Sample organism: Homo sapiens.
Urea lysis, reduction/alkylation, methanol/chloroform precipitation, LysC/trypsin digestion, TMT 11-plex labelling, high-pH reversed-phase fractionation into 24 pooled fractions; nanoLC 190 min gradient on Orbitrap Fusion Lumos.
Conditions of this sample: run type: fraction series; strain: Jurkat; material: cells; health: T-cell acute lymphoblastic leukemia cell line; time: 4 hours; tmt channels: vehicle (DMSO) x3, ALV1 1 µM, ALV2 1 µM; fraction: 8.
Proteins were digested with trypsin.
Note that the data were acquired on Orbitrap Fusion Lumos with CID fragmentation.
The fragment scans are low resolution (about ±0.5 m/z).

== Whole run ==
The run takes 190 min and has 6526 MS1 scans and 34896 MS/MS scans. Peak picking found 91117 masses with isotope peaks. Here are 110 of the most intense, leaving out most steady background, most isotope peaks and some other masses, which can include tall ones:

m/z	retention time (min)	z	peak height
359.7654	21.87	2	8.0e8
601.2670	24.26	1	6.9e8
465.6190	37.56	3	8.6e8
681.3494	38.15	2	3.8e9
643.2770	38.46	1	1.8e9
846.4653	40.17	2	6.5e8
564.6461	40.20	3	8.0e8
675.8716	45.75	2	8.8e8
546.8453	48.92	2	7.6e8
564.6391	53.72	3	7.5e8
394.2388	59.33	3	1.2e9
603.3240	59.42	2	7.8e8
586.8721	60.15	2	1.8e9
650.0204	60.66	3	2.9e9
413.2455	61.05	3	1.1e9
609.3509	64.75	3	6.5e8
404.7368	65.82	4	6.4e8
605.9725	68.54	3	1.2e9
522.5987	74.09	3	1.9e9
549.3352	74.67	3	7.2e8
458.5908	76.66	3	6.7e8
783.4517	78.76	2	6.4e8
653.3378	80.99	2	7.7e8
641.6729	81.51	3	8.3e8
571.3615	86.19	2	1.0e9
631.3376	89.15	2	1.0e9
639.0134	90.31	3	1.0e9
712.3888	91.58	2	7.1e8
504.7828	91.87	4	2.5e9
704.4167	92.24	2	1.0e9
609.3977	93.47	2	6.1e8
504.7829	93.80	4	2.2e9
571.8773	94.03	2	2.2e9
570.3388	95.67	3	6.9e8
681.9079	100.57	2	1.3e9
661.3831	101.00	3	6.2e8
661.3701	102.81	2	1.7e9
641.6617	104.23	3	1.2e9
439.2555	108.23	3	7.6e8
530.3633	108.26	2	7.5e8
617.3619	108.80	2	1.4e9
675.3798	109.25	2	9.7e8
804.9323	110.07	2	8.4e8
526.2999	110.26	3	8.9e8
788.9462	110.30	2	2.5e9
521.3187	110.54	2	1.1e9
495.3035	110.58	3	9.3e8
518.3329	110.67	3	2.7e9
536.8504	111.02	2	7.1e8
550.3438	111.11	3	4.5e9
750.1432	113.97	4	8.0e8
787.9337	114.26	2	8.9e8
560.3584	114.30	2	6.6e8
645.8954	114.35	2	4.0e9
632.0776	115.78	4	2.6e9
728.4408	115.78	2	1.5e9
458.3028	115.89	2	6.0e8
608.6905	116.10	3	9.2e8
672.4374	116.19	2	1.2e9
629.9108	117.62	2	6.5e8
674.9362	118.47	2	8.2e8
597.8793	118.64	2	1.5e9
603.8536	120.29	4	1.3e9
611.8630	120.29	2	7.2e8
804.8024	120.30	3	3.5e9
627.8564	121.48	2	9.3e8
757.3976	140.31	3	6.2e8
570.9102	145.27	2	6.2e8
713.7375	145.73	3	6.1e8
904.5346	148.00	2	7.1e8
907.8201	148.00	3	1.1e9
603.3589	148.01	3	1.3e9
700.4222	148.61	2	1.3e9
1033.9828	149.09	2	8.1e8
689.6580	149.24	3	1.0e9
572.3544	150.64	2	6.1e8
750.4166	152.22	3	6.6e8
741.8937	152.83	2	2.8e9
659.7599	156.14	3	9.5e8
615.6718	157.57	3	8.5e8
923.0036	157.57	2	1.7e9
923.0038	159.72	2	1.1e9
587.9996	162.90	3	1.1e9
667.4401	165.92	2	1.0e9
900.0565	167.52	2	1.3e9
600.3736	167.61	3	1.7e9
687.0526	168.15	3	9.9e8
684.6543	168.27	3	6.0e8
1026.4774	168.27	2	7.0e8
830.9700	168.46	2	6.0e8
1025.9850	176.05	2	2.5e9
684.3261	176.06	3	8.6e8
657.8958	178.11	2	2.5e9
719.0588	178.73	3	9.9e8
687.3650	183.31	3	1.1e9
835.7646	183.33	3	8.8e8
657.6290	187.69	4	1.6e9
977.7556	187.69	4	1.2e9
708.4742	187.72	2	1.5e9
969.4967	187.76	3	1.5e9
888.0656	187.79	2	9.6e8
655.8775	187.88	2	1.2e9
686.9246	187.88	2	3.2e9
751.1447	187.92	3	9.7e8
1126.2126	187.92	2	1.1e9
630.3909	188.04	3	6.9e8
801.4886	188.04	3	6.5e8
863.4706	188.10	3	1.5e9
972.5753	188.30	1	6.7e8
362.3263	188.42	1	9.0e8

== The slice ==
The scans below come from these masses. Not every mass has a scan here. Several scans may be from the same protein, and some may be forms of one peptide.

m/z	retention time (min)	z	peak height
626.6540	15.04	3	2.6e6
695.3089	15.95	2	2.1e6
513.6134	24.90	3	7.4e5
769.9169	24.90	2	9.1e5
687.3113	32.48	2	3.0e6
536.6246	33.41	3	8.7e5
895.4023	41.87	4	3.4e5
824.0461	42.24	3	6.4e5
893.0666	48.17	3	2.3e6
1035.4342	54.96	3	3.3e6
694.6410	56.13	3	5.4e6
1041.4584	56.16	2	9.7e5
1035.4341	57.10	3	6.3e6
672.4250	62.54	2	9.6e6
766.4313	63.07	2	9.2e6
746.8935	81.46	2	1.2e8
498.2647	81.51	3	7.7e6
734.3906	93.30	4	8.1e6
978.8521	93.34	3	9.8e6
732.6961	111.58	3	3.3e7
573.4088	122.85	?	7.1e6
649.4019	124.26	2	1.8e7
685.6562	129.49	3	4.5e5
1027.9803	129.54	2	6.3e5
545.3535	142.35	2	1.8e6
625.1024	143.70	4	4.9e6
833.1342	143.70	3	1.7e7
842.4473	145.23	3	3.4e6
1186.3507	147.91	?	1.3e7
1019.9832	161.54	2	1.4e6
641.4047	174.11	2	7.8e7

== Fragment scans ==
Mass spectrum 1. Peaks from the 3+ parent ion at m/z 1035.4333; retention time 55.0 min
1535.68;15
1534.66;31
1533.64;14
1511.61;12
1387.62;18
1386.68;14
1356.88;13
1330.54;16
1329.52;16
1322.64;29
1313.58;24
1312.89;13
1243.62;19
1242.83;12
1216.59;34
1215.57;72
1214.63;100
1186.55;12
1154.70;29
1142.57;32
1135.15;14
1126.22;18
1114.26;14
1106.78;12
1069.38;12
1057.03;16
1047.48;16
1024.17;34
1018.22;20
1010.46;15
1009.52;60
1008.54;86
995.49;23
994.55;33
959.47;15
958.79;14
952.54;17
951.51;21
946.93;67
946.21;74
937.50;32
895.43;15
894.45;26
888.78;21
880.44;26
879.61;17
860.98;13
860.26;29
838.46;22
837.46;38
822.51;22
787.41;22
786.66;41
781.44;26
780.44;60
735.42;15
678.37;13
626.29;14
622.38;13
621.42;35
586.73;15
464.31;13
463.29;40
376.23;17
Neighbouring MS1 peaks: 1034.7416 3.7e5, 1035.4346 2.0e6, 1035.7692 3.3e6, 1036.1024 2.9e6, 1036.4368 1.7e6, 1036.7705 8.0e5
Peak assignments: 376.23 -> y4 | 463.29 -> y5 +S | 626.29 -> y6 +Y | 780.44 -> y8 +PG | 837.46 -> y9 +G | 894.45 -> y10 +G | 951.51 -> y11 +G | 1008.54 -> y12 +G | 786.66 -> y18(2+) | 860.26 -> y19(2+) +F | 888.78 -> y20(2+) +G | 946.21 -> y21(2+) +N[Deamidated] | 1242.83 -> y28(2+) | 621.42 -> b5 | 678.37 -> b6 +G | 735.42 -> b7 +G | 822.51 -> b8 +S | 994.55 -> b10 +GD | 1214.63 -> b12 +GY | 1329.52 -> b13 +N[Deamidated] | 1386.68 -> b14 +G | 1533.64 -> b15 +F | 879.61 -> b9 or y20-18(2+) | 464.31 -> y5 13C | 622.38 -> b5 13C | 781.44 -> y8 13C | 838.46 -> y9 13C | 895.43 -> y10 13C | 995.49 -> b10 13C | 1009.52 -> y12 13C | 1215.57 -> b12 13C | 1330.54 -> b13 13C
Likeliest peptide: [TMT6plex]-GGGGYGGSGDGYN[Deamidated]GFGNDGGYGGGGPGYSGGSR (confidence 90%) / [TMT6plex]-GGGGYGGSGDGYNGFGN[Deamidated]DGGYGGGGPGYSGGSR (confidence 5%)
Too few site-determining ions to place the modification firmly.
Protein: Heterogeneous nuclear ribonucleoprotein A1 (HNRNPA1, P09651)

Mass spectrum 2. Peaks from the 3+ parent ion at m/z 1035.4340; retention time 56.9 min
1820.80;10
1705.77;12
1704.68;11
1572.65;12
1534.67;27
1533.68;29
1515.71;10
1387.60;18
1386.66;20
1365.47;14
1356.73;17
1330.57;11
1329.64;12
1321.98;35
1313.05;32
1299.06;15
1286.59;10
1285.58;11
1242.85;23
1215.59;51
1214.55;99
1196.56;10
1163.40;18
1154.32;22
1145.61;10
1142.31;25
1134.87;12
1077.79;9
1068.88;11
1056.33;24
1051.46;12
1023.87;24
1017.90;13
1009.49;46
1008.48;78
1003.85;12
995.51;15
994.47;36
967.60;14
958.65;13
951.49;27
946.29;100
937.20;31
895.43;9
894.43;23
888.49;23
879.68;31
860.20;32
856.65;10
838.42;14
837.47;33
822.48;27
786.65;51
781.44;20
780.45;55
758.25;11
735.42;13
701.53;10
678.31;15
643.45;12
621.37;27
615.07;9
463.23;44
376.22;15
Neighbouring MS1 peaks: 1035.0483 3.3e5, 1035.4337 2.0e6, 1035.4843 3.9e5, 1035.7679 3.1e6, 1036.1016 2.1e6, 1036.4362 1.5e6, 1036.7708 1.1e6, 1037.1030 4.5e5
Same precursor as scan 1, but 2 min later. Shared peaks include that scan's y10, y11, y12, y18(2+), y19(2+), y20(2+), y21(2+) and y28(2+).
Peak assignments: 376.22 -> y4 | 463.23 -> y5 +S | 780.45 -> y8 +PGY | 837.47 -> y9 +G | 894.43 -> y10 +G | 951.49 -> y11 +G | 1008.48 -> y12 +G | 615.07 -> y14(2+) +GY | 1285.58 -> y15 +G | 643.45 -> y15(2+) | 758.25 -> y17(2+) +ND | 786.65 -> y18(2+) +G | 860.20 -> y19(2+) +F | 888.49 -> y20(2+) +G | 946.29 -> y21(2+) +N[Deamidated] | 1056.33 -> y23(2+) +GY | 1142.31 -> y25(2+) +GD | 1242.85 -> y28(2+) +GGS | 621.37 -> b5 | 678.31 -> b6 +G | 735.42 -> b7 +G | 822.48 -> b8 +S | 994.47 -> b10 +GD | 1051.46 -> b11 +G | 1214.55 -> b12 +Y | 1329.64 -> b13 +N[Deamidated] | 1386.66 -> b14 +G | 1533.68 -> b15 +F | 1704.68 -> b17 +GN | 967.60 -> b20(2+) +DGG | 1077.79 -> b22(2+) +YG | 1134.87 -> b24(2+) +GG | 1163.40 -> b25(2+) +G | 1321.98 -> b28(2+) +PGY | 1365.47 -> b29(2+) +S | 1196.56 -> b12-18 | 1515.71 -> b15-18 | 958.65 -> b20-18(2+) | 781.44 -> y8 13C | 838.42 -> y9 13C | 895.43 -> y10 13C | 995.51 -> b10 13C | 1009.49 -> y12 13C | 1215.59 -> b12 13C | 1286.59 -> y15 13C | 1330.57 -> b13 13C | 1387.60 -> b14 13C | 1534.67 -> b15 13C | 1705.77 -> b17 13C
Likeliest peptide: [TMT6plex]-GGGGYGGSGDGYN[Deamidated]GFGNDGGYGGGGPGYSGGSR (confidence 75%) / [TMT6plex]-GGGGYGGSGDGYNGFGN[Deamidated]DGGYGGGGPGYSGGSR (confidence 15%)
Too few site-determining ions to place the modification firmly.
Protein: Heterogeneous nuclear ribonucleoprotein A1 (HNRNPA1, P09651)

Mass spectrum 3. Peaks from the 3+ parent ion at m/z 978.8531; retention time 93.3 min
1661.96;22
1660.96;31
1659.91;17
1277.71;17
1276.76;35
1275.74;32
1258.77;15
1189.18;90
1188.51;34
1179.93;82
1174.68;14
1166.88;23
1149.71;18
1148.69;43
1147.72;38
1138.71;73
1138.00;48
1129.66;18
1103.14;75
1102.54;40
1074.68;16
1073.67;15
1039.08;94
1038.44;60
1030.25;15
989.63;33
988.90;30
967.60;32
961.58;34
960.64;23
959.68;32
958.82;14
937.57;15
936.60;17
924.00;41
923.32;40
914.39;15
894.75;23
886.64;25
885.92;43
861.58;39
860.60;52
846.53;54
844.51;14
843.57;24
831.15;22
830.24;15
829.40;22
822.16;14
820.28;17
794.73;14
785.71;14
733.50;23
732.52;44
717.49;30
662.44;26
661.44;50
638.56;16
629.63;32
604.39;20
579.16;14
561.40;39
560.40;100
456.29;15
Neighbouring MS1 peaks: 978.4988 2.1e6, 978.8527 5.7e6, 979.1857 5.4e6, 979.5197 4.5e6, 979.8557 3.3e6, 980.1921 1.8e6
Peak assignments: 560.40 -> y3 +PSK[TMT6plex] | 661.44 -> y4 +T | 732.52 -> y5 +A | 860.60 -> y6 +Q | 959.68 -> y7 +V | 1147.72 -> y9 +GM | 1659.91 -> y14 | 936.60 -> b7 | 1174.68 -> b9 +HT | 1275.74 -> b10 +T | 638.56 -> b10(2+) | 794.73 -> b13(2+) +PNT | 894.75 -> b15(2+) +SL | 923.32 -> b16(2+) +G | 988.90 -> b17(2+) +M | 1038.44 -> b18(2+) +V | 1102.54 -> b19(2+) +Q | 1138.00 -> b20(2+) +A | 1188.51 -> b21(2+) +T | 843.57 -> y6-17 | 1129.66 -> y9-18 | 1258.77 -> b10-17 | 785.71 -> b13-18(2+) | 1073.67 -> b8 or y18(2+) | 561.40 -> y3 13C | 662.44 -> y4 13C | 733.50 -> y5 13C | 844.51 -> y6-17 13C | 960.64 -> y7 13C
Likeliest peptide: [TMT6plex]-VANTSSFHTTPNTSLGMVQATPSK[TMT6plex] (confidence 99%)
Protein: Mitotic checkpoint serine/threonine-protein kinase BUB1 (BUB1, O43683)

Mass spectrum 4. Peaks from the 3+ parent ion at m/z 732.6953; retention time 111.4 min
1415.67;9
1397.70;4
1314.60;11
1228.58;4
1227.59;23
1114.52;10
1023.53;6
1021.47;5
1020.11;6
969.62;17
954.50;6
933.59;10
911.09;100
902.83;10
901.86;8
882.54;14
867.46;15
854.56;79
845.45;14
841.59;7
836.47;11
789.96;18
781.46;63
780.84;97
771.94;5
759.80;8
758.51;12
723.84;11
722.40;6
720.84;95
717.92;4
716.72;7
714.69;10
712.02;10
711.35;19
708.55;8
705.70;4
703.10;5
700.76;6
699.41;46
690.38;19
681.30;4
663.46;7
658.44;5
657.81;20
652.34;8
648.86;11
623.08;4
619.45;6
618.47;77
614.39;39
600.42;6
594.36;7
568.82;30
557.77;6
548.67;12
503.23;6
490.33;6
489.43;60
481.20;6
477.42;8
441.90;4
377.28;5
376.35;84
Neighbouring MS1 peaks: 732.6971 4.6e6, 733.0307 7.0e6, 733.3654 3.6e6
Peak assignments: 376.35 -> y1 +K[TMT6plex] | 489.43 -> y2 +L | 618.47 -> y3 +E | 781.46 -> y4 +Y | 882.54 -> y5 +T | 441.90 -> y5(2+) | 969.62 -> y6 +S | 652.34 -> b3 +[TMT6plex]-DFC[Carbamidomethyl] | 867.46 -> b5 +SQ | 954.50 -> b6 +S | 1114.52 -> b7 +C[Carbamidomethyl] | 557.77 -> b7(2+) | 1227.59 -> b8 +L | 614.39 -> b8(2+) | 1314.60 -> b9 +S | 657.81 -> b9(2+) | 1415.67 -> b10 +T | 708.55 -> b10(2+) | 789.96 -> b11(2+) +Y | 854.56 -> b12(2+) +E | 911.09 -> b13(2+) +L | 600.42 -> y3-18 | 648.86 -> b9-18(2+) | 1397.70 -> b10-18 | 699.41 -> b10-18(2+) | 780.84 -> b11-18(2+) | 845.45 -> b12-18(2+) | 711.35 -> a4 | 377.28 -> y1 13C | 490.33 -> y2 13C | 619.45 -> y3 13C | 1228.58 -> b8 13C
Likeliest peptide: [TMT6plex]-DFC[Carbamidomethyl]SQSC[Carbamidomethyl]LSTYELK[TMT6plex] (confidence 99%)
Protein: Zinc finger MYM-type protein 4 (ZMYM4, Q5VZL5)

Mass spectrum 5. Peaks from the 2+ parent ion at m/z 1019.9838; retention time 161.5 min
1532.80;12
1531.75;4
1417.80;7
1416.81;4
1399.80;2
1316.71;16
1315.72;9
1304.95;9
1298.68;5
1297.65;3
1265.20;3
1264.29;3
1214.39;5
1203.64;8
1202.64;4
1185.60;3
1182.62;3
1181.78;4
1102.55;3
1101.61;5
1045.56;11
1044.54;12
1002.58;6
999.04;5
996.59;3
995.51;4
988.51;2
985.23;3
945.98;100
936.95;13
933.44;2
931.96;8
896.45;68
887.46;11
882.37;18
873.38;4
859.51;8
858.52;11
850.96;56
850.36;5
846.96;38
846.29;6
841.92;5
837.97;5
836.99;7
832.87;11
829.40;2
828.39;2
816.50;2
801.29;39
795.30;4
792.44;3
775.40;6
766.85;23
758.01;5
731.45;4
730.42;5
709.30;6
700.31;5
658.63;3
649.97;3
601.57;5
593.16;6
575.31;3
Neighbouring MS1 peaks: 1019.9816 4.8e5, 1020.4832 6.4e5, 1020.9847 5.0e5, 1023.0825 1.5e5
Peak assignments: 995.51 -> y9 | 730.42 -> b4 | 858.52 -> b5 +Q | 1044.54 -> b6 +W | 1101.61 -> b7 +G | 1202.64 -> b8 +T | 1315.72 -> b9 +L | 1416.81 -> b10 +T | 1531.75 -> b11 +D | 766.85 -> b11(2+) | 1185.60 -> b8-17 | 1297.65 -> b9-18 | 1298.68 -> b9-17 | 1399.80 -> b10-17 | 859.51 -> b5 13C | 996.59 -> y9 13C | 1102.55 -> b7 13C
Likeliest peptide: [TMT6plex]-SHFEQWGTLTDC[Carbamidomethyl]VVM (confidence 99%)
Protein: Heterogeneous nuclear ribonucleoprotein A1 (HNRNPA1, P09651) (or a close relative)

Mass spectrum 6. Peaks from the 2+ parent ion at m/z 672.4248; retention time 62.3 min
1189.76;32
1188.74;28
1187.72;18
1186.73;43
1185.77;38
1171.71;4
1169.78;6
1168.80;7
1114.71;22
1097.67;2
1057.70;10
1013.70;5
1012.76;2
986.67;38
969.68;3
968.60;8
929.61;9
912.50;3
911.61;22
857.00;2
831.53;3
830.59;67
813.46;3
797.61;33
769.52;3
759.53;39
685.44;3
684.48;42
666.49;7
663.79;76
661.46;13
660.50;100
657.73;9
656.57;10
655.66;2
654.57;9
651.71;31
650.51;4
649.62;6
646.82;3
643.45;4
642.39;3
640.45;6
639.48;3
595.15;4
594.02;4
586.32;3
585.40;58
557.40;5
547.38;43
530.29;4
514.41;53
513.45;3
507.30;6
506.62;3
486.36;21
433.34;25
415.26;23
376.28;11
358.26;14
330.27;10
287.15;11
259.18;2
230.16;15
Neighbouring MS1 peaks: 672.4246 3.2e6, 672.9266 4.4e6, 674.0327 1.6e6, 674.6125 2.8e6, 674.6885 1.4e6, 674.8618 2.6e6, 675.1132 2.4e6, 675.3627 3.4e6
Peak assignments: 376.28 -> y1 +K[TMT6plex] | 433.34 -> y2 +G | 547.38 -> y3 +N | 660.50 -> y4 +L | 759.53 -> y5 +V | 830.59 -> y6 +A | 929.61 -> y7 +V | 986.67 -> y8 +G | 1057.70 -> y9 +A | 287.15 -> b1 +[TMT6plex]-G | 358.26 -> b2 +A | 415.26 -> b3 +G | 514.41 -> b4 +V | 585.40 -> b5 +A | 684.48 -> b6 +V | 797.61 -> b7 +L | 911.61 -> b8 +N | 968.60 -> b9 +G | 530.29 -> y3-17 | 642.39 -> y4-18 | 643.45 -> y4-17 | 813.46 -> y6-17 | 666.49 -> b6-18 | 259.18 -> a1 | 330.27 -> a2 | 486.36 -> a4 | 557.40 -> a5 | 769.52 -> a7 | 663.79 -> precursor-18(2+) | 586.32 -> b5 13C | 661.46 -> y4 13C | 685.44 -> b6 13C | 831.53 -> y6 13C | 912.50 -> b8 13C
Likeliest peptide: [TMT6plex]-GAGVAVLNGK[TMT6plex] (confidence 99%)
Protein: Influenza virus NS1A-binding protein (IVNS1ABP, Q9Y6Y0)

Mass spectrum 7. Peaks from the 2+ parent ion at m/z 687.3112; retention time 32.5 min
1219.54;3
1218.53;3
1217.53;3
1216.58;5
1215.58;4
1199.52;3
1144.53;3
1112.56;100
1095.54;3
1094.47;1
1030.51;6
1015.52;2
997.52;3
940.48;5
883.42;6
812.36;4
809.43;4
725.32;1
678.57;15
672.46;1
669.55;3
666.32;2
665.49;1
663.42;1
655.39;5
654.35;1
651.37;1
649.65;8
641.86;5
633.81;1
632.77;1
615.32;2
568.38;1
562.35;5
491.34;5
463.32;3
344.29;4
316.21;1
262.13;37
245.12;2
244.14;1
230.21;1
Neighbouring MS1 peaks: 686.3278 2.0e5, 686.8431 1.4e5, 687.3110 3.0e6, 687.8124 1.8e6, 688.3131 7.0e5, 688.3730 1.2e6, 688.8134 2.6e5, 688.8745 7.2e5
Peak assignments: 262.13 -> y2 +SR | 812.36 -> y7 | 883.42 -> y8 +A | 1030.51 -> y9 +F | 344.29 -> b1 +[TMT6plex]-N | 491.34 -> b2 +F | 562.35 -> b3 +A | 809.43 -> b5 +SC[Carbamidomethyl] | 940.48 -> b6 +M | 997.52 -> b7 +G | 1112.56 -> b8 +D | 1199.52 -> b9 +S | 1094.47 -> b8-18 | 1095.54 -> b8-17 | 463.32 -> a2 | 678.57 -> precursor-18(2+)
Likeliest peptide: [TMT6plex]-NFASC[Carbamidomethyl]MGDSR (confidence 99%)
Protein: Influenza virus NS1A-binding protein (IVNS1ABP, Q9Y6Y0)

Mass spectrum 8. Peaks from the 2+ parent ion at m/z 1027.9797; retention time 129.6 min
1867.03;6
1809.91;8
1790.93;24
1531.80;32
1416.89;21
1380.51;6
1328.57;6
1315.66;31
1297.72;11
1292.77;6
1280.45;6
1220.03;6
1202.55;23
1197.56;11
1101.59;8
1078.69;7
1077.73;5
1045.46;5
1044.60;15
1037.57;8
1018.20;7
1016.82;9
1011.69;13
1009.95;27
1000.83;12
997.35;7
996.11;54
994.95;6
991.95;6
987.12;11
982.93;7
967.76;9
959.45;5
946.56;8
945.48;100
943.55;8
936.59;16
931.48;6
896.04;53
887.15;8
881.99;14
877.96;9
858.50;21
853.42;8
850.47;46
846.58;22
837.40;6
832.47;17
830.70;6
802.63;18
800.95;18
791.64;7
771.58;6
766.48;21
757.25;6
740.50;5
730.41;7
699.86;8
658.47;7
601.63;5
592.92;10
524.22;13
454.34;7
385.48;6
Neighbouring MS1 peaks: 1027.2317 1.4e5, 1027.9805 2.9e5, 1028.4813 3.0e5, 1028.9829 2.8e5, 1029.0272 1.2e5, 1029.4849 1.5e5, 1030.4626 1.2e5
Compared with scan 5, this peptide measures about 15.99 Da heavier. The peaks in common include scan 5's b5, b6, b7, b8, b9, b10, b11 and b11(2+). Moved by the same mass: scan 5's y9 to 1011.69.
Peak assignments: 524.22 -> y4 | 740.50 -> y6 +TD | 853.42 -> y7 +L | 1011.69 -> y9 +GT | 1197.56 -> y10 +W | 454.34 -> b2 +[TMT6plex]-SH | 730.41 -> b4 +FE | 858.50 -> b5 +Q | 1044.60 -> b6 +W | 1101.59 -> b7 +G | 1202.55 -> b8 +T | 1315.66 -> b9 +L | 658.47 -> b9(2+) | 1416.89 -> b10 +T | 1531.80 -> b11 +D | 766.48 -> b11(2+) | 846.58 -> b12(2+) +C[Carbamidomethyl] | 1790.93 -> b13 +V | 896.04 -> b13(2+) | 945.48 -> b14(2+) +V | 1297.72 -> b9-18 | 1045.46 -> b6 13C
Likeliest peptide: [TMT6plex]-SHFEQWGTLTDC[Carbamidomethyl]VVM[Oxidation] (confidence 99%)
Protein: Heterogeneous nuclear ribonucleoprotein A1 (HNRNPA1, P09651) (or a close relative)

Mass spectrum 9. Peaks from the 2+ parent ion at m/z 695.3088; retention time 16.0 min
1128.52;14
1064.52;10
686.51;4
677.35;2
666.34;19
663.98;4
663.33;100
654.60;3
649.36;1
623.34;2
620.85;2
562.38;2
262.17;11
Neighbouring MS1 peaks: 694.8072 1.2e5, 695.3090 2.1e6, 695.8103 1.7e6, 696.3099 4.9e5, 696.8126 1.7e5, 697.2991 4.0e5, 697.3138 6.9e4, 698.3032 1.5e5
Against scan 7, the neutral mass is about 16.00 Da heavier. The peaks in common include scan 7's b3 and y2. Moved by the same mass: scan 7's b8 to 1128.52.
Peak assignments: 262.17 -> y2 +SR | 562.38 -> b3 +[TMT6plex]-NFA | 649.36 -> b4 +S | 1128.52 -> b8 | 686.51 -> precursor-18(2+)
Likeliest peptide: [TMT6plex]-NFASC[Carbamidomethyl]M[Oxidation]GDSR (confidence 90%)
Protein: Influenza virus NS1A-binding protein (IVNS1ABP, Q9Y6Y0)

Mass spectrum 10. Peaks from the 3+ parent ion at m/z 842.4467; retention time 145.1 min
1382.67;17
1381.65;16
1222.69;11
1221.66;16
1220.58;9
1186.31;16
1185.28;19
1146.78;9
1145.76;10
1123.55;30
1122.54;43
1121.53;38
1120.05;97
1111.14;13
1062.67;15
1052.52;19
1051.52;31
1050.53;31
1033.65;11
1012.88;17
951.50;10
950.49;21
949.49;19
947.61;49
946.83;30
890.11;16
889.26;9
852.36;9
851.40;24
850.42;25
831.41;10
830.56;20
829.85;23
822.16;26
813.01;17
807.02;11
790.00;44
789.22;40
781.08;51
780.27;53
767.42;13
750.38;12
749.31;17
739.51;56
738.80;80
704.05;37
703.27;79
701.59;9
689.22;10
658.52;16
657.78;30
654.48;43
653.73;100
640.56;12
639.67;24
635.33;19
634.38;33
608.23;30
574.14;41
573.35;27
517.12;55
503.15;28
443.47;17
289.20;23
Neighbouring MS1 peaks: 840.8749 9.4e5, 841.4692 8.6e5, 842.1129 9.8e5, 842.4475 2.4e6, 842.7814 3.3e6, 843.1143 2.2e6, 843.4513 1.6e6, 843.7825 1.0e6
Peak assignments: 289.20 -> y2 +NR | 503.15 -> y4 +VD | 634.38 -> y5 +M | 749.31 -> y6 +D | 850.42 -> y7 +T | 949.49 -> y8 +V | 1050.53 -> y9 +T | 1121.53 -> y10 +A | 1220.58 -> y11 +V | 701.59 -> b2 +[TMT6plex]-K[TMT6plex]N | 443.47 -> b4(2+) +PS | 517.12 -> b5(2+) +F | 1145.76 -> b6 +I | 573.35 -> b6(2+) | 653.73 -> b7(2+) +C[Carbamidomethyl] | 703.27 -> b8(2+) +V | 738.80 -> b9(2+) +A | 789.22 -> b10(2+) +T | 889.26 -> b12(2+) +VT | 946.83 -> b13(2+) +D
Likeliest peptide: [TMT6plex]-K[TMT6plex]NPSFIC[Carbamidomethyl]VATVTDMVDNR (confidence 99%)
Protein: Lethal(3)malignant brain tumor-like protein 3 (L3MBTL3, Q96JM7)

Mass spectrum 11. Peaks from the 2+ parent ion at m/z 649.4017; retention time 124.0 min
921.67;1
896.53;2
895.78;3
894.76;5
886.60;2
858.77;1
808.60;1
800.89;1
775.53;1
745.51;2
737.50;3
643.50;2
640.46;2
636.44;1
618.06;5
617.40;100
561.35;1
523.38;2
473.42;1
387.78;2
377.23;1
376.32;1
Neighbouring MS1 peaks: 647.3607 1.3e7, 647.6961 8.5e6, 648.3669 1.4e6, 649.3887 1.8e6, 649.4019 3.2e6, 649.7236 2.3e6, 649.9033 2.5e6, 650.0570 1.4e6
Peak assignments: 376.32 -> y1 +K[TMT6plex] | 523.38 -> y2 +F | 636.44 -> y3 +L | 737.50 -> y4 +T | 775.53 -> b5 | 640.46 -> precursor-18(2+)
Likeliest peptide: [TMT6plex]-M[Oxidation]LATLFK[TMT6plex] (confidence 90%)
Protein: COP9 signalosome complex subunit 4 (COPS4, Q9BT78)

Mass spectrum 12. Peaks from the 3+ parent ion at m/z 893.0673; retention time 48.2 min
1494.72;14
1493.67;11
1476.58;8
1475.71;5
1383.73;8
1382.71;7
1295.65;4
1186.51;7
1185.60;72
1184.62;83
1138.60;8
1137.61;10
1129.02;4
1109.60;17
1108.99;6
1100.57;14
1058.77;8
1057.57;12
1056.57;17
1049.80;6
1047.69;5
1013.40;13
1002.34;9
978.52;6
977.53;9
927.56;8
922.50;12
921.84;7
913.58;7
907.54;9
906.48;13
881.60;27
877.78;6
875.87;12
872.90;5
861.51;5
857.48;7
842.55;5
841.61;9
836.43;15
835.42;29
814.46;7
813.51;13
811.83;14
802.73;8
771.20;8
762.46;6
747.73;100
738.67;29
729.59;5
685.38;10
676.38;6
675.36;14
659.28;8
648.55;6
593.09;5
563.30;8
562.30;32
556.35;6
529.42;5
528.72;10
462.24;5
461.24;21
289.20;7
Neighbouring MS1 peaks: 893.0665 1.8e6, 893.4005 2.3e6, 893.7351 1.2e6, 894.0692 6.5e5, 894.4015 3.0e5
Peak assignments: 289.20 -> y2 +NR | 461.24 -> y4 +GD | 562.30 -> y5 +T | 675.36 -> y6 +I | 835.42 -> y7 +C[Carbamidomethyl] | 906.48 -> y8 +A | 977.53 -> y9 +A | 1295.65 -> y12 +GTC[Carbamidomethyl] | 648.55 -> y12(2+) | 1493.67 -> y14 +PT | 747.73 -> y14(2+) | 811.83 -> y15(2+) +Q | 875.87 -> y16(2+) +E | 556.35 -> b2 +[TMT6plex]-YY | 685.38 -> b3 +E | 813.51 -> b4 +Q | 927.56 -> b5 +N | 1056.57 -> b6 +E | 1184.62 -> b7 +Q | 1382.71 -> b9 +PT | 771.20 -> b11(2+) +GT | 1002.34 -> b15(2+) | 1108.99 -> b17(2+) +IT | 1475.71 -> y14-18 | 1137.61 -> y10 or b18(2+) | 462.24 -> y4 13C | 563.30 -> y5 13C | 676.38 -> y6 13C | 814.46 -> b4 13C | 836.43 -> y7 13C | 907.54 -> y8 13C | 978.52 -> y9 13C | 1057.57 -> b6 13C | 1185.60 -> b7 13C
Likeliest peptide: [TMT6plex]-YYEQNEQPTGTC[Carbamidomethyl]AAC[Carbamidomethyl]ITGDNR (confidence 99%)
Protein: Adenosine kinase (ADK, P55263)

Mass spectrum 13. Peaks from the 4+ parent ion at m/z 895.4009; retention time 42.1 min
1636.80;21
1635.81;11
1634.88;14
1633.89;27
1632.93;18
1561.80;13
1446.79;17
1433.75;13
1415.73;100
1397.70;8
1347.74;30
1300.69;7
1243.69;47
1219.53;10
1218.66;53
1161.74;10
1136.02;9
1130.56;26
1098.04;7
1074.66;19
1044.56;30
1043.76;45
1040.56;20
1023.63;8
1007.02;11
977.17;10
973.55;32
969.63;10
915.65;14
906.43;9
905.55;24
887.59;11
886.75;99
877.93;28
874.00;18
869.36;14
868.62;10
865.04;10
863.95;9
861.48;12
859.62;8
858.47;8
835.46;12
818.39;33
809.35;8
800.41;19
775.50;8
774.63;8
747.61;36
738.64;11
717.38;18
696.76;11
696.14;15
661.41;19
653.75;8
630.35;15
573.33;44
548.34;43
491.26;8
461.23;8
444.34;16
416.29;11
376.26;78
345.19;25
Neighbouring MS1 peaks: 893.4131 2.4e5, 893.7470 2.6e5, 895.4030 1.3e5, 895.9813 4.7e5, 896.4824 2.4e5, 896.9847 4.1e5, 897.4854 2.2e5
Relative to scan 12, this peptide measures about 901.39 Da heavier. Recurring here: that scan's y4, y7 and y14(2+).
Peak assignments: 461.23 -> y4 | 835.46 -> y7 +C[Carbamidomethyl]IT | 747.61 -> y14(2+) | 653.75 -> b15(3+) | 1043.76 -> b16(2+) +Q | 696.14 -> b16(3+) | 818.39 -> y7-17 | 905.55 -> b7-18 | 1636.80 -> b28-18(2+)
Likeliest peptide: [TMT6plex]-AAEAHVDAHYYEQNEQPTGTC[Carbamidomethyl]AAC[Carbamidomethyl]ITGDNR (confidence 60%)
Protein: Adenosine kinase (ADK, P55263), if the peptide is right

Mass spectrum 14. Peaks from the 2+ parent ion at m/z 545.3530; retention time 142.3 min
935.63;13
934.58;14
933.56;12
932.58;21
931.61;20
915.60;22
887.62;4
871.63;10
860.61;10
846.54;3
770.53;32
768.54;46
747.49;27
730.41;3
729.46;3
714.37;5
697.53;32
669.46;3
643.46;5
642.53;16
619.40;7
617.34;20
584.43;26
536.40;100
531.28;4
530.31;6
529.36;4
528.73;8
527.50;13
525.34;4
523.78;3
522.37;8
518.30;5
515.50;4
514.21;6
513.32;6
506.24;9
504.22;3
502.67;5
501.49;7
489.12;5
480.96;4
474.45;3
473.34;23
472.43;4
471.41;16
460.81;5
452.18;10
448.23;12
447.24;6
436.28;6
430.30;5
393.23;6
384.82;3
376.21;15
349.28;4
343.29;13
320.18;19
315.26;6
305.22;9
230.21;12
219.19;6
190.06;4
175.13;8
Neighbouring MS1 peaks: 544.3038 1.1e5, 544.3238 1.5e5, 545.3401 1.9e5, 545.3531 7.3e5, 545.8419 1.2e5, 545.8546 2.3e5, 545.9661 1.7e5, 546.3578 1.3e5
Peak assignments: 175.13 -> y1 +R | 393.23 -> y3 +AF | 506.24 -> y4 +I | 619.40 -> y5 +L | 747.49 -> y6 +Q | 343.29 -> b1 +[TMT6plex]-L | 471.41 -> b2 +Q | 584.43 -> b3 +L | 697.53 -> b4 +I | 768.54 -> b5 +A | 915.60 -> b6 +F | 305.22 -> y2-17 | 376.21 -> y3-17 | 729.46 -> y6-18 | 315.26 -> a1 | 887.62 -> a6 | 536.40 -> precursor-18(2+) | 472.43 -> b2 13C
Likeliest peptide: [TMT6plex]-LQLIAFR (confidence 99%)
Protein: Adhesion G protein-coupled receptor A3 (ADGRA3, Q8IWK6)

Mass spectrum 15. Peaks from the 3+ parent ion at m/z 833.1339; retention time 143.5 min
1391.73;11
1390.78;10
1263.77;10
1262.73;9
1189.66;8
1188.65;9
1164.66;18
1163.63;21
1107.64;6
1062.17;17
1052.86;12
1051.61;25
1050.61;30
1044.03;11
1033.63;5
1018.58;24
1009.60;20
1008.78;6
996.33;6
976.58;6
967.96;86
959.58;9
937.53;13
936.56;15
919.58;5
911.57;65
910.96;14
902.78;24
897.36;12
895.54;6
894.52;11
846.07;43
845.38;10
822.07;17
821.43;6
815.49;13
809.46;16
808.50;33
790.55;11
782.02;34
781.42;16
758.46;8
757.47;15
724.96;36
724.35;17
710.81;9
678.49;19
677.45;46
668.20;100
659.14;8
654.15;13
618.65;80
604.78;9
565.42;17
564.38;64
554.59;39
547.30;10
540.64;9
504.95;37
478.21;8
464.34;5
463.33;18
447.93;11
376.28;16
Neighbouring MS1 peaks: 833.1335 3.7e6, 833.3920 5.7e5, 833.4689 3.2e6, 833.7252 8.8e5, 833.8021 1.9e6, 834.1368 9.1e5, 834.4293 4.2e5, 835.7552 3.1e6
Peak assignments: 376.28 -> y1 +K[TMT6plex] | 463.33 -> y2 +S | 564.38 -> y3 +T | 677.45 -> y4 +I | 808.50 -> y5 +M | 936.56 -> y6 +Q | 1050.61 -> y7 +N | 1163.63 -> y8 +L | 1262.73 -> y9 +V | 1390.78 -> y10 +Q | 547.30 -> b3 +[TMT6plex]-TSE | 757.47 -> b5 +PL | 894.52 -> b6 +H | 447.93 -> b6(2+) | 504.95 -> b7(2+) +N | 1107.64 -> b8 +V | 554.59 -> b8(2+) | 618.65 -> b9(2+) +Q | 668.20 -> b10(2+) +V | 724.35 -> b11(2+) +L | 781.42 -> b12(2+) +N | 845.38 -> b13(2+) +Q | 910.96 -> b14(2+) +M | 967.96 -> b15(2+) +I | 790.55 -> y5-18 | 1033.63 -> y7-17 | 464.34 -> y2 13C | 565.42 -> y3 13C | 678.49 -> y4 13C | 758.46 -> b5 13C | 809.46 -> y5 13C | 895.54 -> b6 13C | 1051.61 -> y7 13C | 1164.66 -> y8 13C
Likeliest peptide: [TMT6plex]-TSEPLHNVQVLNQMITSK[TMT6plex] (confidence 99%)
Protein: Mitotic checkpoint serine/threonine-protein kinase BUB1 (BUB1, O43683)

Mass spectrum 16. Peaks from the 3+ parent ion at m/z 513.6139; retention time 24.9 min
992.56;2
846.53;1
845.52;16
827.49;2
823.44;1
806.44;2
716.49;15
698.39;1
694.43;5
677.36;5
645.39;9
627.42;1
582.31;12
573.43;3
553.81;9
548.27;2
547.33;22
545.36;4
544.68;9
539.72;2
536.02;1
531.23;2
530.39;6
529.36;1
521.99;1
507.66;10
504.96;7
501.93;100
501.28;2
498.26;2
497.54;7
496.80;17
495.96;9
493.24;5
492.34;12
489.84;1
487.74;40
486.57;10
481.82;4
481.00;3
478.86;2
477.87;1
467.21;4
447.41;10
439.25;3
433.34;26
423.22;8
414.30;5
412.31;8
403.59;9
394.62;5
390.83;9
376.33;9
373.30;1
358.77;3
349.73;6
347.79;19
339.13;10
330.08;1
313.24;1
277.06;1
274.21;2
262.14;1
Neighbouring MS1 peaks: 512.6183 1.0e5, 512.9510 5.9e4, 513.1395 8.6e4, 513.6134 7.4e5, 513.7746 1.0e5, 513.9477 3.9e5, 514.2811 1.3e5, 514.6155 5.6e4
Peak assignments: 376.33 -> y1 +K[TMT6plex] | 433.34 -> y2 +G | 547.33 -> y3 +N | 274.21 -> y3(2+) | 694.43 -> y4 +M[Oxidation] | 347.79 -> y4(2+) | 823.44 -> y5 +E | 412.31 -> y5(2+) | 498.26 -> y7(2+) +TA | 645.39 -> b5 | 716.49 -> b6 +A | 358.77 -> b6(2+) | 845.52 -> b7 +E | 423.22 -> b7(2+) | 992.56 -> b8 +M[Oxidation] | 496.80 -> b8(2+) | 553.81 -> b9(2+) +N | 582.31 -> b10(2+) +G | 530.39 -> y3-17 | 677.36 -> y4-17 | 349.73 -> b6-18(2+) | 827.49 -> b7-18 | 414.30 -> b7-18(2+) | 487.74 -> b8-18(2+) | 573.43 -> b10-18(2+) | 507.66 -> precursor-18(3+) | 531.23 -> y3-17 13C | 548.27 -> y3 13C | 846.53 -> b7 13C
Likeliest peptide: [TMT6plex]-SGLGTAEM[Oxidation]NGK[TMT6plex] (confidence 99%)
Protein: Influenza virus NS1A-binding protein (IVNS1ABP, Q9Y6Y0)

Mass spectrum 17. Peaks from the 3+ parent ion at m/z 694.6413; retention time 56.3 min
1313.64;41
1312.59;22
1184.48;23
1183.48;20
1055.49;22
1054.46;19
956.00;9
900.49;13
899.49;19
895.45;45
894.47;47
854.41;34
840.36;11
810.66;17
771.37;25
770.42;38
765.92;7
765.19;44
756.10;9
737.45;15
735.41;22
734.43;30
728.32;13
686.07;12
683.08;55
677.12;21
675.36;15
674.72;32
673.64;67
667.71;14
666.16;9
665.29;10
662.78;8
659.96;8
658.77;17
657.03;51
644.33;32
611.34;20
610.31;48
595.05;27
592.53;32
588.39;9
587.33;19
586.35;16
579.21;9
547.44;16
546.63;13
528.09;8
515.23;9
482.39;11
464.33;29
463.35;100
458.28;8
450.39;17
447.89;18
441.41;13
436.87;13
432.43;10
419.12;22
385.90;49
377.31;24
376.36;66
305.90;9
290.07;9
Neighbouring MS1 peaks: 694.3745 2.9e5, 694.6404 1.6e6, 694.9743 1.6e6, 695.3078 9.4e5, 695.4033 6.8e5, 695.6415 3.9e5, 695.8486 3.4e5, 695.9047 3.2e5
Peak assignments: 376.36 -> y1 +K[TMT6plex] | 463.35 -> y2 +S | 610.31 -> y3 +M[Oxidation] | 305.90 -> y3(2+) | 770.42 -> y4 +C[Carbamidomethyl] | 385.90 -> y4(2+) | 899.49 -> y5 +E | 450.39 -> y5(2+) | 515.23 -> y6(2+) +E | 595.05 -> y7(2+) +C[Carbamidomethyl] | 458.28 -> b2 +[TMT6plex]-VE | 587.33 -> b3 +E | 734.43 -> b4 +F | 894.47 -> b5 +C[Carbamidomethyl] | 1054.46 -> b6 +C[Carbamidomethyl] | 528.09 -> b6(2+) | 1183.48 -> b7 +E | 592.53 -> b7(2+) | 1312.59 -> b8 +E | 657.03 -> b8(2+) | 810.66 -> b10(2+) +C[Carbamidomethyl]M[Oxidation] | 377.31 -> y1 13C | 464.33 -> y2 13C | 588.39 -> b3 13C | 611.34 -> y3 13C | 771.37 -> y4 13C | 900.49 -> y5 13C
Likeliest peptide: [TMT6plex]-VEEFC[Carbamidomethyl]C[Carbamidomethyl]EEC[Carbamidomethyl]M[Oxidation]SK[TMT6plex] (confidence 99%)
Protein: Zinc finger MYM-type protein 4 (ZMYM4, Q5VZL5)

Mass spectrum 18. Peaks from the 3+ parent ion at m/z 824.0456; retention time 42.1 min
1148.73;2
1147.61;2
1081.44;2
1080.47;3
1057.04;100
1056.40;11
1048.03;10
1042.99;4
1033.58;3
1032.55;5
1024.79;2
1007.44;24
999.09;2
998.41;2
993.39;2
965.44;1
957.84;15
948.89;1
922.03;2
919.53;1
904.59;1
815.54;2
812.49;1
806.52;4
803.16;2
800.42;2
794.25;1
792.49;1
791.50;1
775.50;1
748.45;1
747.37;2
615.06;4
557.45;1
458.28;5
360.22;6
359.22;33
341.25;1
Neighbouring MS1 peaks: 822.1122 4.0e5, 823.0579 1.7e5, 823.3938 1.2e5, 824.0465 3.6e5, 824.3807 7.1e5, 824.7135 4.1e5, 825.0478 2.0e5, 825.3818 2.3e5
Peak assignments: 359.22 -> y3 +PSR | 458.28 -> y4 +V | 1057.04 -> y18(2+) | 1032.55 -> b7 | 957.84 -> b14(2+) | 1056.40 -> b16(2+) +VV | 1148.73 -> b18(2+) +PS | 360.22 -> y3 13C | 1033.58 -> b7 13C
Likeliest peptide: [TMT6plex]-QC[Carbamidomethyl]TQATLDSC[Carbamidomethyl]EENM[Oxidation]VVPSR (confidence 90%)
Protein: Mitotic checkpoint serine/threonine-protein kinase BUB1 (BUB1, O43683)

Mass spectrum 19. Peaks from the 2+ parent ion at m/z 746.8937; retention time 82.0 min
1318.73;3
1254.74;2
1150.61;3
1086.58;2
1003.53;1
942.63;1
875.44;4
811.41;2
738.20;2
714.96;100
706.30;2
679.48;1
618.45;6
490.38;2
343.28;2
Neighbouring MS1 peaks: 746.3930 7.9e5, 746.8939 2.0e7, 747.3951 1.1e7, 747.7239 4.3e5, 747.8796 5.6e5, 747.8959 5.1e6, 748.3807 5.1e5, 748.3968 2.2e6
Peak assignments: 875.44 -> y7 | 1003.53 -> y8 +Q | 1150.61 -> y9 +F | 343.28 -> b1 +[TMT6plex]-L | 490.38 -> b2 +F | 618.45 -> b3 +Q | 942.63 -> b6 +PNL | 1318.73 -> b9 +NM[Oxidation]D
Likeliest peptide: [TMT6plex]-LFQPNLNM[Oxidation]DR (confidence 99%)
Protein: Branched-chain-amino-acid aminotransferase, cytosolic (BCAT1, P54687)

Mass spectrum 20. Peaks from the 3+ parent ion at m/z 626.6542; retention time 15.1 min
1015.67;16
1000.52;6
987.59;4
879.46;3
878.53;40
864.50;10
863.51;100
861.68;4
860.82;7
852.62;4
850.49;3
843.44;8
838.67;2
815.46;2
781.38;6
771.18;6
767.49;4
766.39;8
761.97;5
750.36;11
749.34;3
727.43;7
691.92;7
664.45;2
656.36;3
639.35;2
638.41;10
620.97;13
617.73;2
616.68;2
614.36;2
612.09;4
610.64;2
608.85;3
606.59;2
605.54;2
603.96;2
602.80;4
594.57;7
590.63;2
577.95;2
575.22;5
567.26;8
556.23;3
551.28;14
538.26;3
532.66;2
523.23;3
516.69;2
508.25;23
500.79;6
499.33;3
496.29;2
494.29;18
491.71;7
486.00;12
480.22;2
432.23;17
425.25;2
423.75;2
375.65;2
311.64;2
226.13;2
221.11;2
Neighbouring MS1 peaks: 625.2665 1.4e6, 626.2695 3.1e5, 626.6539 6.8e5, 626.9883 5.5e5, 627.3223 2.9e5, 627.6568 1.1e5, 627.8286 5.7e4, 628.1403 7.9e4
Peak assignments: 496.29 -> y4 | 567.26 -> y5 +A | 638.41 -> y6 +A | 766.39 -> y7 +Q | 863.51 -> y8 +P | 432.23 -> y8(2+) | 1000.52 -> y9 +H | 500.79 -> y9(2+) | 781.38 -> y14(2+) | 551.28 -> b3 +[TMT6plex]-SYA | 750.36 -> b5 +AQ | 878.53 -> b6 +Q | 1015.67 -> b7 +H | 508.25 -> b7(2+) | 656.36 -> b10(2+) +PQA | 691.92 -> b11(2+) +A | 727.43 -> b12(2+) +A | 771.18 -> b13(2+) +S | 852.62 -> b14(2+) +Y | 843.44 -> b14-18(2+) | 523.23 -> a3 | 639.35 -> y6 13C | 767.49 -> y7 13C | 864.50 -> y8 13C | 879.46 -> b6 13C
Likeliest peptide: [TMT6plex]-SYAAQQHPQAAASYR (confidence 99%)
Protein: RNA-binding protein 14 (RBM14, Q96PK6)

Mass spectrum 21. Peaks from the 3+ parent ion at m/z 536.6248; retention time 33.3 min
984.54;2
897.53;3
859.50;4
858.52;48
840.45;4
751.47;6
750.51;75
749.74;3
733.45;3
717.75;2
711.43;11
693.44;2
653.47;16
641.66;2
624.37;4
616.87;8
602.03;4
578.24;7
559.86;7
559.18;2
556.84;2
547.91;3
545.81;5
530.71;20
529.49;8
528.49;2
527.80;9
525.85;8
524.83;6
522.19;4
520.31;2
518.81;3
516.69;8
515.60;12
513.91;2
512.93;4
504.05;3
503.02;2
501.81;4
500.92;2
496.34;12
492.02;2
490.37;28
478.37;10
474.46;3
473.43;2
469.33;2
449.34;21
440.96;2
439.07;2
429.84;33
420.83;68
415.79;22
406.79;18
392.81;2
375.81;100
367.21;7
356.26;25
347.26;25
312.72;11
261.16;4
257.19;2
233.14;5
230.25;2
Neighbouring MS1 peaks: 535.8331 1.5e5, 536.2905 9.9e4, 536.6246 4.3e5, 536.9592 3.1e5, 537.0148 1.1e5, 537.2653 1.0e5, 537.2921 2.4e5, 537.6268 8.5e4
Peak assignments: 490.37 -> y2 +NK[TMT6plex] | 653.47 -> y3 +Y | 750.51 -> y4 +P | 375.81 -> y4(2+) | 897.53 -> y5 +F | 449.34 -> y5(2+) | 984.54 -> y6 +S | 556.84 -> y7(2+) +Q | 496.34 -> b2 +[TMT6plex]-EH | 624.37 -> b3 +Q | 312.72 -> b3(2+) | 711.43 -> b4 +S | 356.26 -> b4(2+) | 858.52 -> b5 +F | 429.84 -> b5(2+) | 559.86 -> b7(2+) +PY | 733.45 -> y4-17 | 693.44 -> b4-18 | 347.26 -> b4-18(2+) | 840.45 -> b5-18 | 420.83 -> b5-18(2+) | 478.37 -> b6(2+) or b2-18 | 530.71 -> precursor-18(3+) | 751.47 -> y4 13C | 859.50 -> b5 13C
Likeliest peptide: [TMT6plex]-EHQSFPYNK[TMT6plex] (confidence 99%)
Protein: Lethal(3)malignant brain tumor-like protein 3 (L3MBTL3, Q96JM7)

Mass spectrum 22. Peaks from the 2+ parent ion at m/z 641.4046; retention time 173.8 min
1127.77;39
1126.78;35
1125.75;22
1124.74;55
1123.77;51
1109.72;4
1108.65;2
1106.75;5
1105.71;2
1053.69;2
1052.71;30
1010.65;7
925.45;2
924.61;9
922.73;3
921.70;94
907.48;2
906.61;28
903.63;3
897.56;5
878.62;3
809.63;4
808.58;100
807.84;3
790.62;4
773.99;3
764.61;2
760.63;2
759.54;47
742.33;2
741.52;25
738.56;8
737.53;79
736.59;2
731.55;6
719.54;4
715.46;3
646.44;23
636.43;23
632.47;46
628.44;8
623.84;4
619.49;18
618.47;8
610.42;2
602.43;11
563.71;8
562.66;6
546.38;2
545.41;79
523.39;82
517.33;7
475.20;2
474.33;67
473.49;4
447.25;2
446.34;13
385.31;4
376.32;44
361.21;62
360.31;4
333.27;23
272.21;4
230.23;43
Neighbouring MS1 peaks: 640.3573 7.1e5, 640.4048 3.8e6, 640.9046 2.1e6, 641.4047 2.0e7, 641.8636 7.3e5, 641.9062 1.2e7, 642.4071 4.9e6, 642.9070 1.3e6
Relative to scan 11, this peptide measures about 15.99 Da lighter. Shared peaks include that scan's y1, y2, y3 and y4. Moved by the same mass: that scan's b5 to 759.54.
Peak assignments: 376.32 -> y1 +K[TMT6plex] | 523.39 -> y2 +F | 636.43 -> y3 +L | 737.53 -> y4 +T | 808.58 -> y5 +A | 921.70 -> y6 +L | 361.21 -> b1 +[TMT6plex]-M | 474.33 -> b2 +L | 545.41 -> b3 +A | 646.44 -> b4 +T | 759.54 -> b5 +L | 906.61 -> b6 +F | 619.49 -> y3-17 | 719.54 -> y4-18 | 790.62 -> y5-18 | 903.63 -> y6-18 | 628.44 -> b4-18 | 741.52 -> b5-18 | 333.27 -> a1 | 446.34 -> a2 | 517.33 -> a3 | 731.55 -> a5 | 878.62 -> a6 | 632.47 -> precursor-18(2+) | 475.20 -> b2 13C | 546.38 -> b3 13C | 738.56 -> y4 13C | 742.33 -> b5-18 13C | 760.63 -> b5 13C | 809.63 -> y5 13C | 907.48 -> b6 13C | 922.73 -> y6 13C
Likeliest peptide: [TMT6plex]-MLATLFK[TMT6plex] (confidence 99%)
Protein: COP9 signalosome complex subunit 4 (COPS4, Q9BT78)

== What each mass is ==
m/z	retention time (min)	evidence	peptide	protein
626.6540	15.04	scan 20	[TMT6plex]-SYAAQQHPQAAASYR	RBM14
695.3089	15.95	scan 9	[TMT6plex]-NFASC[Carbamidomethyl]M[Oxidation]GDSR	IVNS1ABP
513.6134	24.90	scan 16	[TMT6plex]-SGLGTAEM[Oxidation]NGK[TMT6plex]	IVNS1ABP
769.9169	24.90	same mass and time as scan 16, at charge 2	[TMT6plex]-SGLGTAEM[Oxidation]NGK[TMT6plex]	IVNS1ABP
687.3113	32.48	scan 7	[TMT6plex]-NFASC[Carbamidomethyl]MGDSR	IVNS1ABP
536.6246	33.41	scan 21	[TMT6plex]-EHQSFPYNK[TMT6plex]	L3MBTL3
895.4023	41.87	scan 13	[TMT6plex]-AAEAHVDAHYYEQNEQPTGTC[Carbamidomethyl]AAC[Carbamidomethyl]ITGDNR (uncertain)	ADK, if the peptide is right
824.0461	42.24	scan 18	[TMT6plex]-QC[Carbamidomethyl]TQATLDSC[Carbamidomethyl]EENM[Oxidation]VVPSR	BUB1
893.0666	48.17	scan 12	[TMT6plex]-YYEQNEQPTGTC[Carbamidomethyl]AAC[Carbamidomethyl]ITGDNR	ADK
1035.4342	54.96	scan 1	[TMT6plex]-GGGGYGGSGDGYN[Deamidated]GFGNDGGYGGGGPGYSGGSR (site uncertain)	HNRNPA1
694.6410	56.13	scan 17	[TMT6plex]-VEEFC[Carbamidomethyl]C[Carbamidomethyl]EEC[Carbamidomethyl]M[Oxidation]SK[TMT6plex]	ZMYM4
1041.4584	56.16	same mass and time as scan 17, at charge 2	[TMT6plex]-VEEFC[Carbamidomethyl]C[Carbamidomethyl]EEC[Carbamidomethyl]M[Oxidation]SK[TMT6plex]	ZMYM4
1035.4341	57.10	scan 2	[TMT6plex]-GGGGYGGSGDGYN[Deamidated]GFGNDGGYGGGGPGYSGGSR (site uncertain)	HNRNPA1
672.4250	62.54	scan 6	[TMT6plex]-GAGVAVLNGK[TMT6plex]	IVNS1ABP
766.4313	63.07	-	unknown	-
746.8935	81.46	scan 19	[TMT6plex]-LFQPNLNM[Oxidation]DR	BCAT1
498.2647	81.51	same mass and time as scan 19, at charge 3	[TMT6plex]-LFQPNLNM[Oxidation]DR	BCAT1
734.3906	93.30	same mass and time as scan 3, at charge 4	[TMT6plex]-VANTSSFHTTPNTSLGMVQATPSK[TMT6plex]	BUB1
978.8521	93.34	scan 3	[TMT6plex]-VANTSSFHTTPNTSLGMVQATPSK[TMT6plex]	BUB1
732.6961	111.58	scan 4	[TMT6plex]-DFC[Carbamidomethyl]SQSC[Carbamidomethyl]LSTYELK[TMT6plex]	ZMYM4
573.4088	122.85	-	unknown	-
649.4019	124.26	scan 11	[TMT6plex]-M[Oxidation]LATLFK[TMT6plex]	COPS4
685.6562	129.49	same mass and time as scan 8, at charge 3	[TMT6plex]-SHFEQWGTLTDC[Carbamidomethyl]VVM[Oxidation]	HNRNPA1 (or a close relative)
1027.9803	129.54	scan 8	[TMT6plex]-SHFEQWGTLTDC[Carbamidomethyl]VVM[Oxidation]	HNRNPA1 (or a close relative)
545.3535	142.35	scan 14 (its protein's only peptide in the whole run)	[TMT6plex]-LQLIAFR	ADGRA3 (rests on one peptide)
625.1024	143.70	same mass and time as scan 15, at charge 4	[TMT6plex]-TSEPLHNVQVLNQMITSK[TMT6plex]	BUB1
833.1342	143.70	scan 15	[TMT6plex]-TSEPLHNVQVLNQMITSK[TMT6plex]	BUB1
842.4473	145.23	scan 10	[TMT6plex]-K[TMT6plex]NPSFIC[Carbamidomethyl]VATVTDMVDNR	L3MBTL3
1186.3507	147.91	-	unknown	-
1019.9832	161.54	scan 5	[TMT6plex]-SHFEQWGTLTDC[Carbamidomethyl]VVM	HNRNPA1 (or a close relative)
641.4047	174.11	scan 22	[TMT6plex]-MLATLFK[TMT6plex]	COPS4

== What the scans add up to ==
- Scans 1, 2, 5 and 8: 2 peptides of Heterogeneous nuclear ribonucleoprotein A1 (HNRNPA1, P09651). These scans cover residues 32-46 and 233-265 of its 372 residues. 1 of the peptides could also come from a close relative.
- Scans 3, 15 and 18: 3 peptides of Mitotic checkpoint serine/threonine-protein kinase BUB1 (BUB1, O43683). These scans cover residues 158-175, 432-455 and 632-650 of its 1085 residues.
- Scans 4 and 17: 2 peptides of Zinc finger MYM-type protein 4 (ZMYM4, Q5VZL5). These scans cover residues 415-428 and 794-805 of its 1548 residues.
- Scans 6, 7, 9 and 16: 3 peptides of Influenza virus NS1A-binding protein (IVNS1ABP, Q9Y6Y0). These scans cover residues 139-148, 359-369 and 551-560 of its 642 residues.
- Scans 10 and 21: 2 peptides of Lethal(3)malignant brain tumor-like protein 3 (L3MBTL3, Q96JM7). These scans cover residues 253-261 and 383-400 of its 780 residues.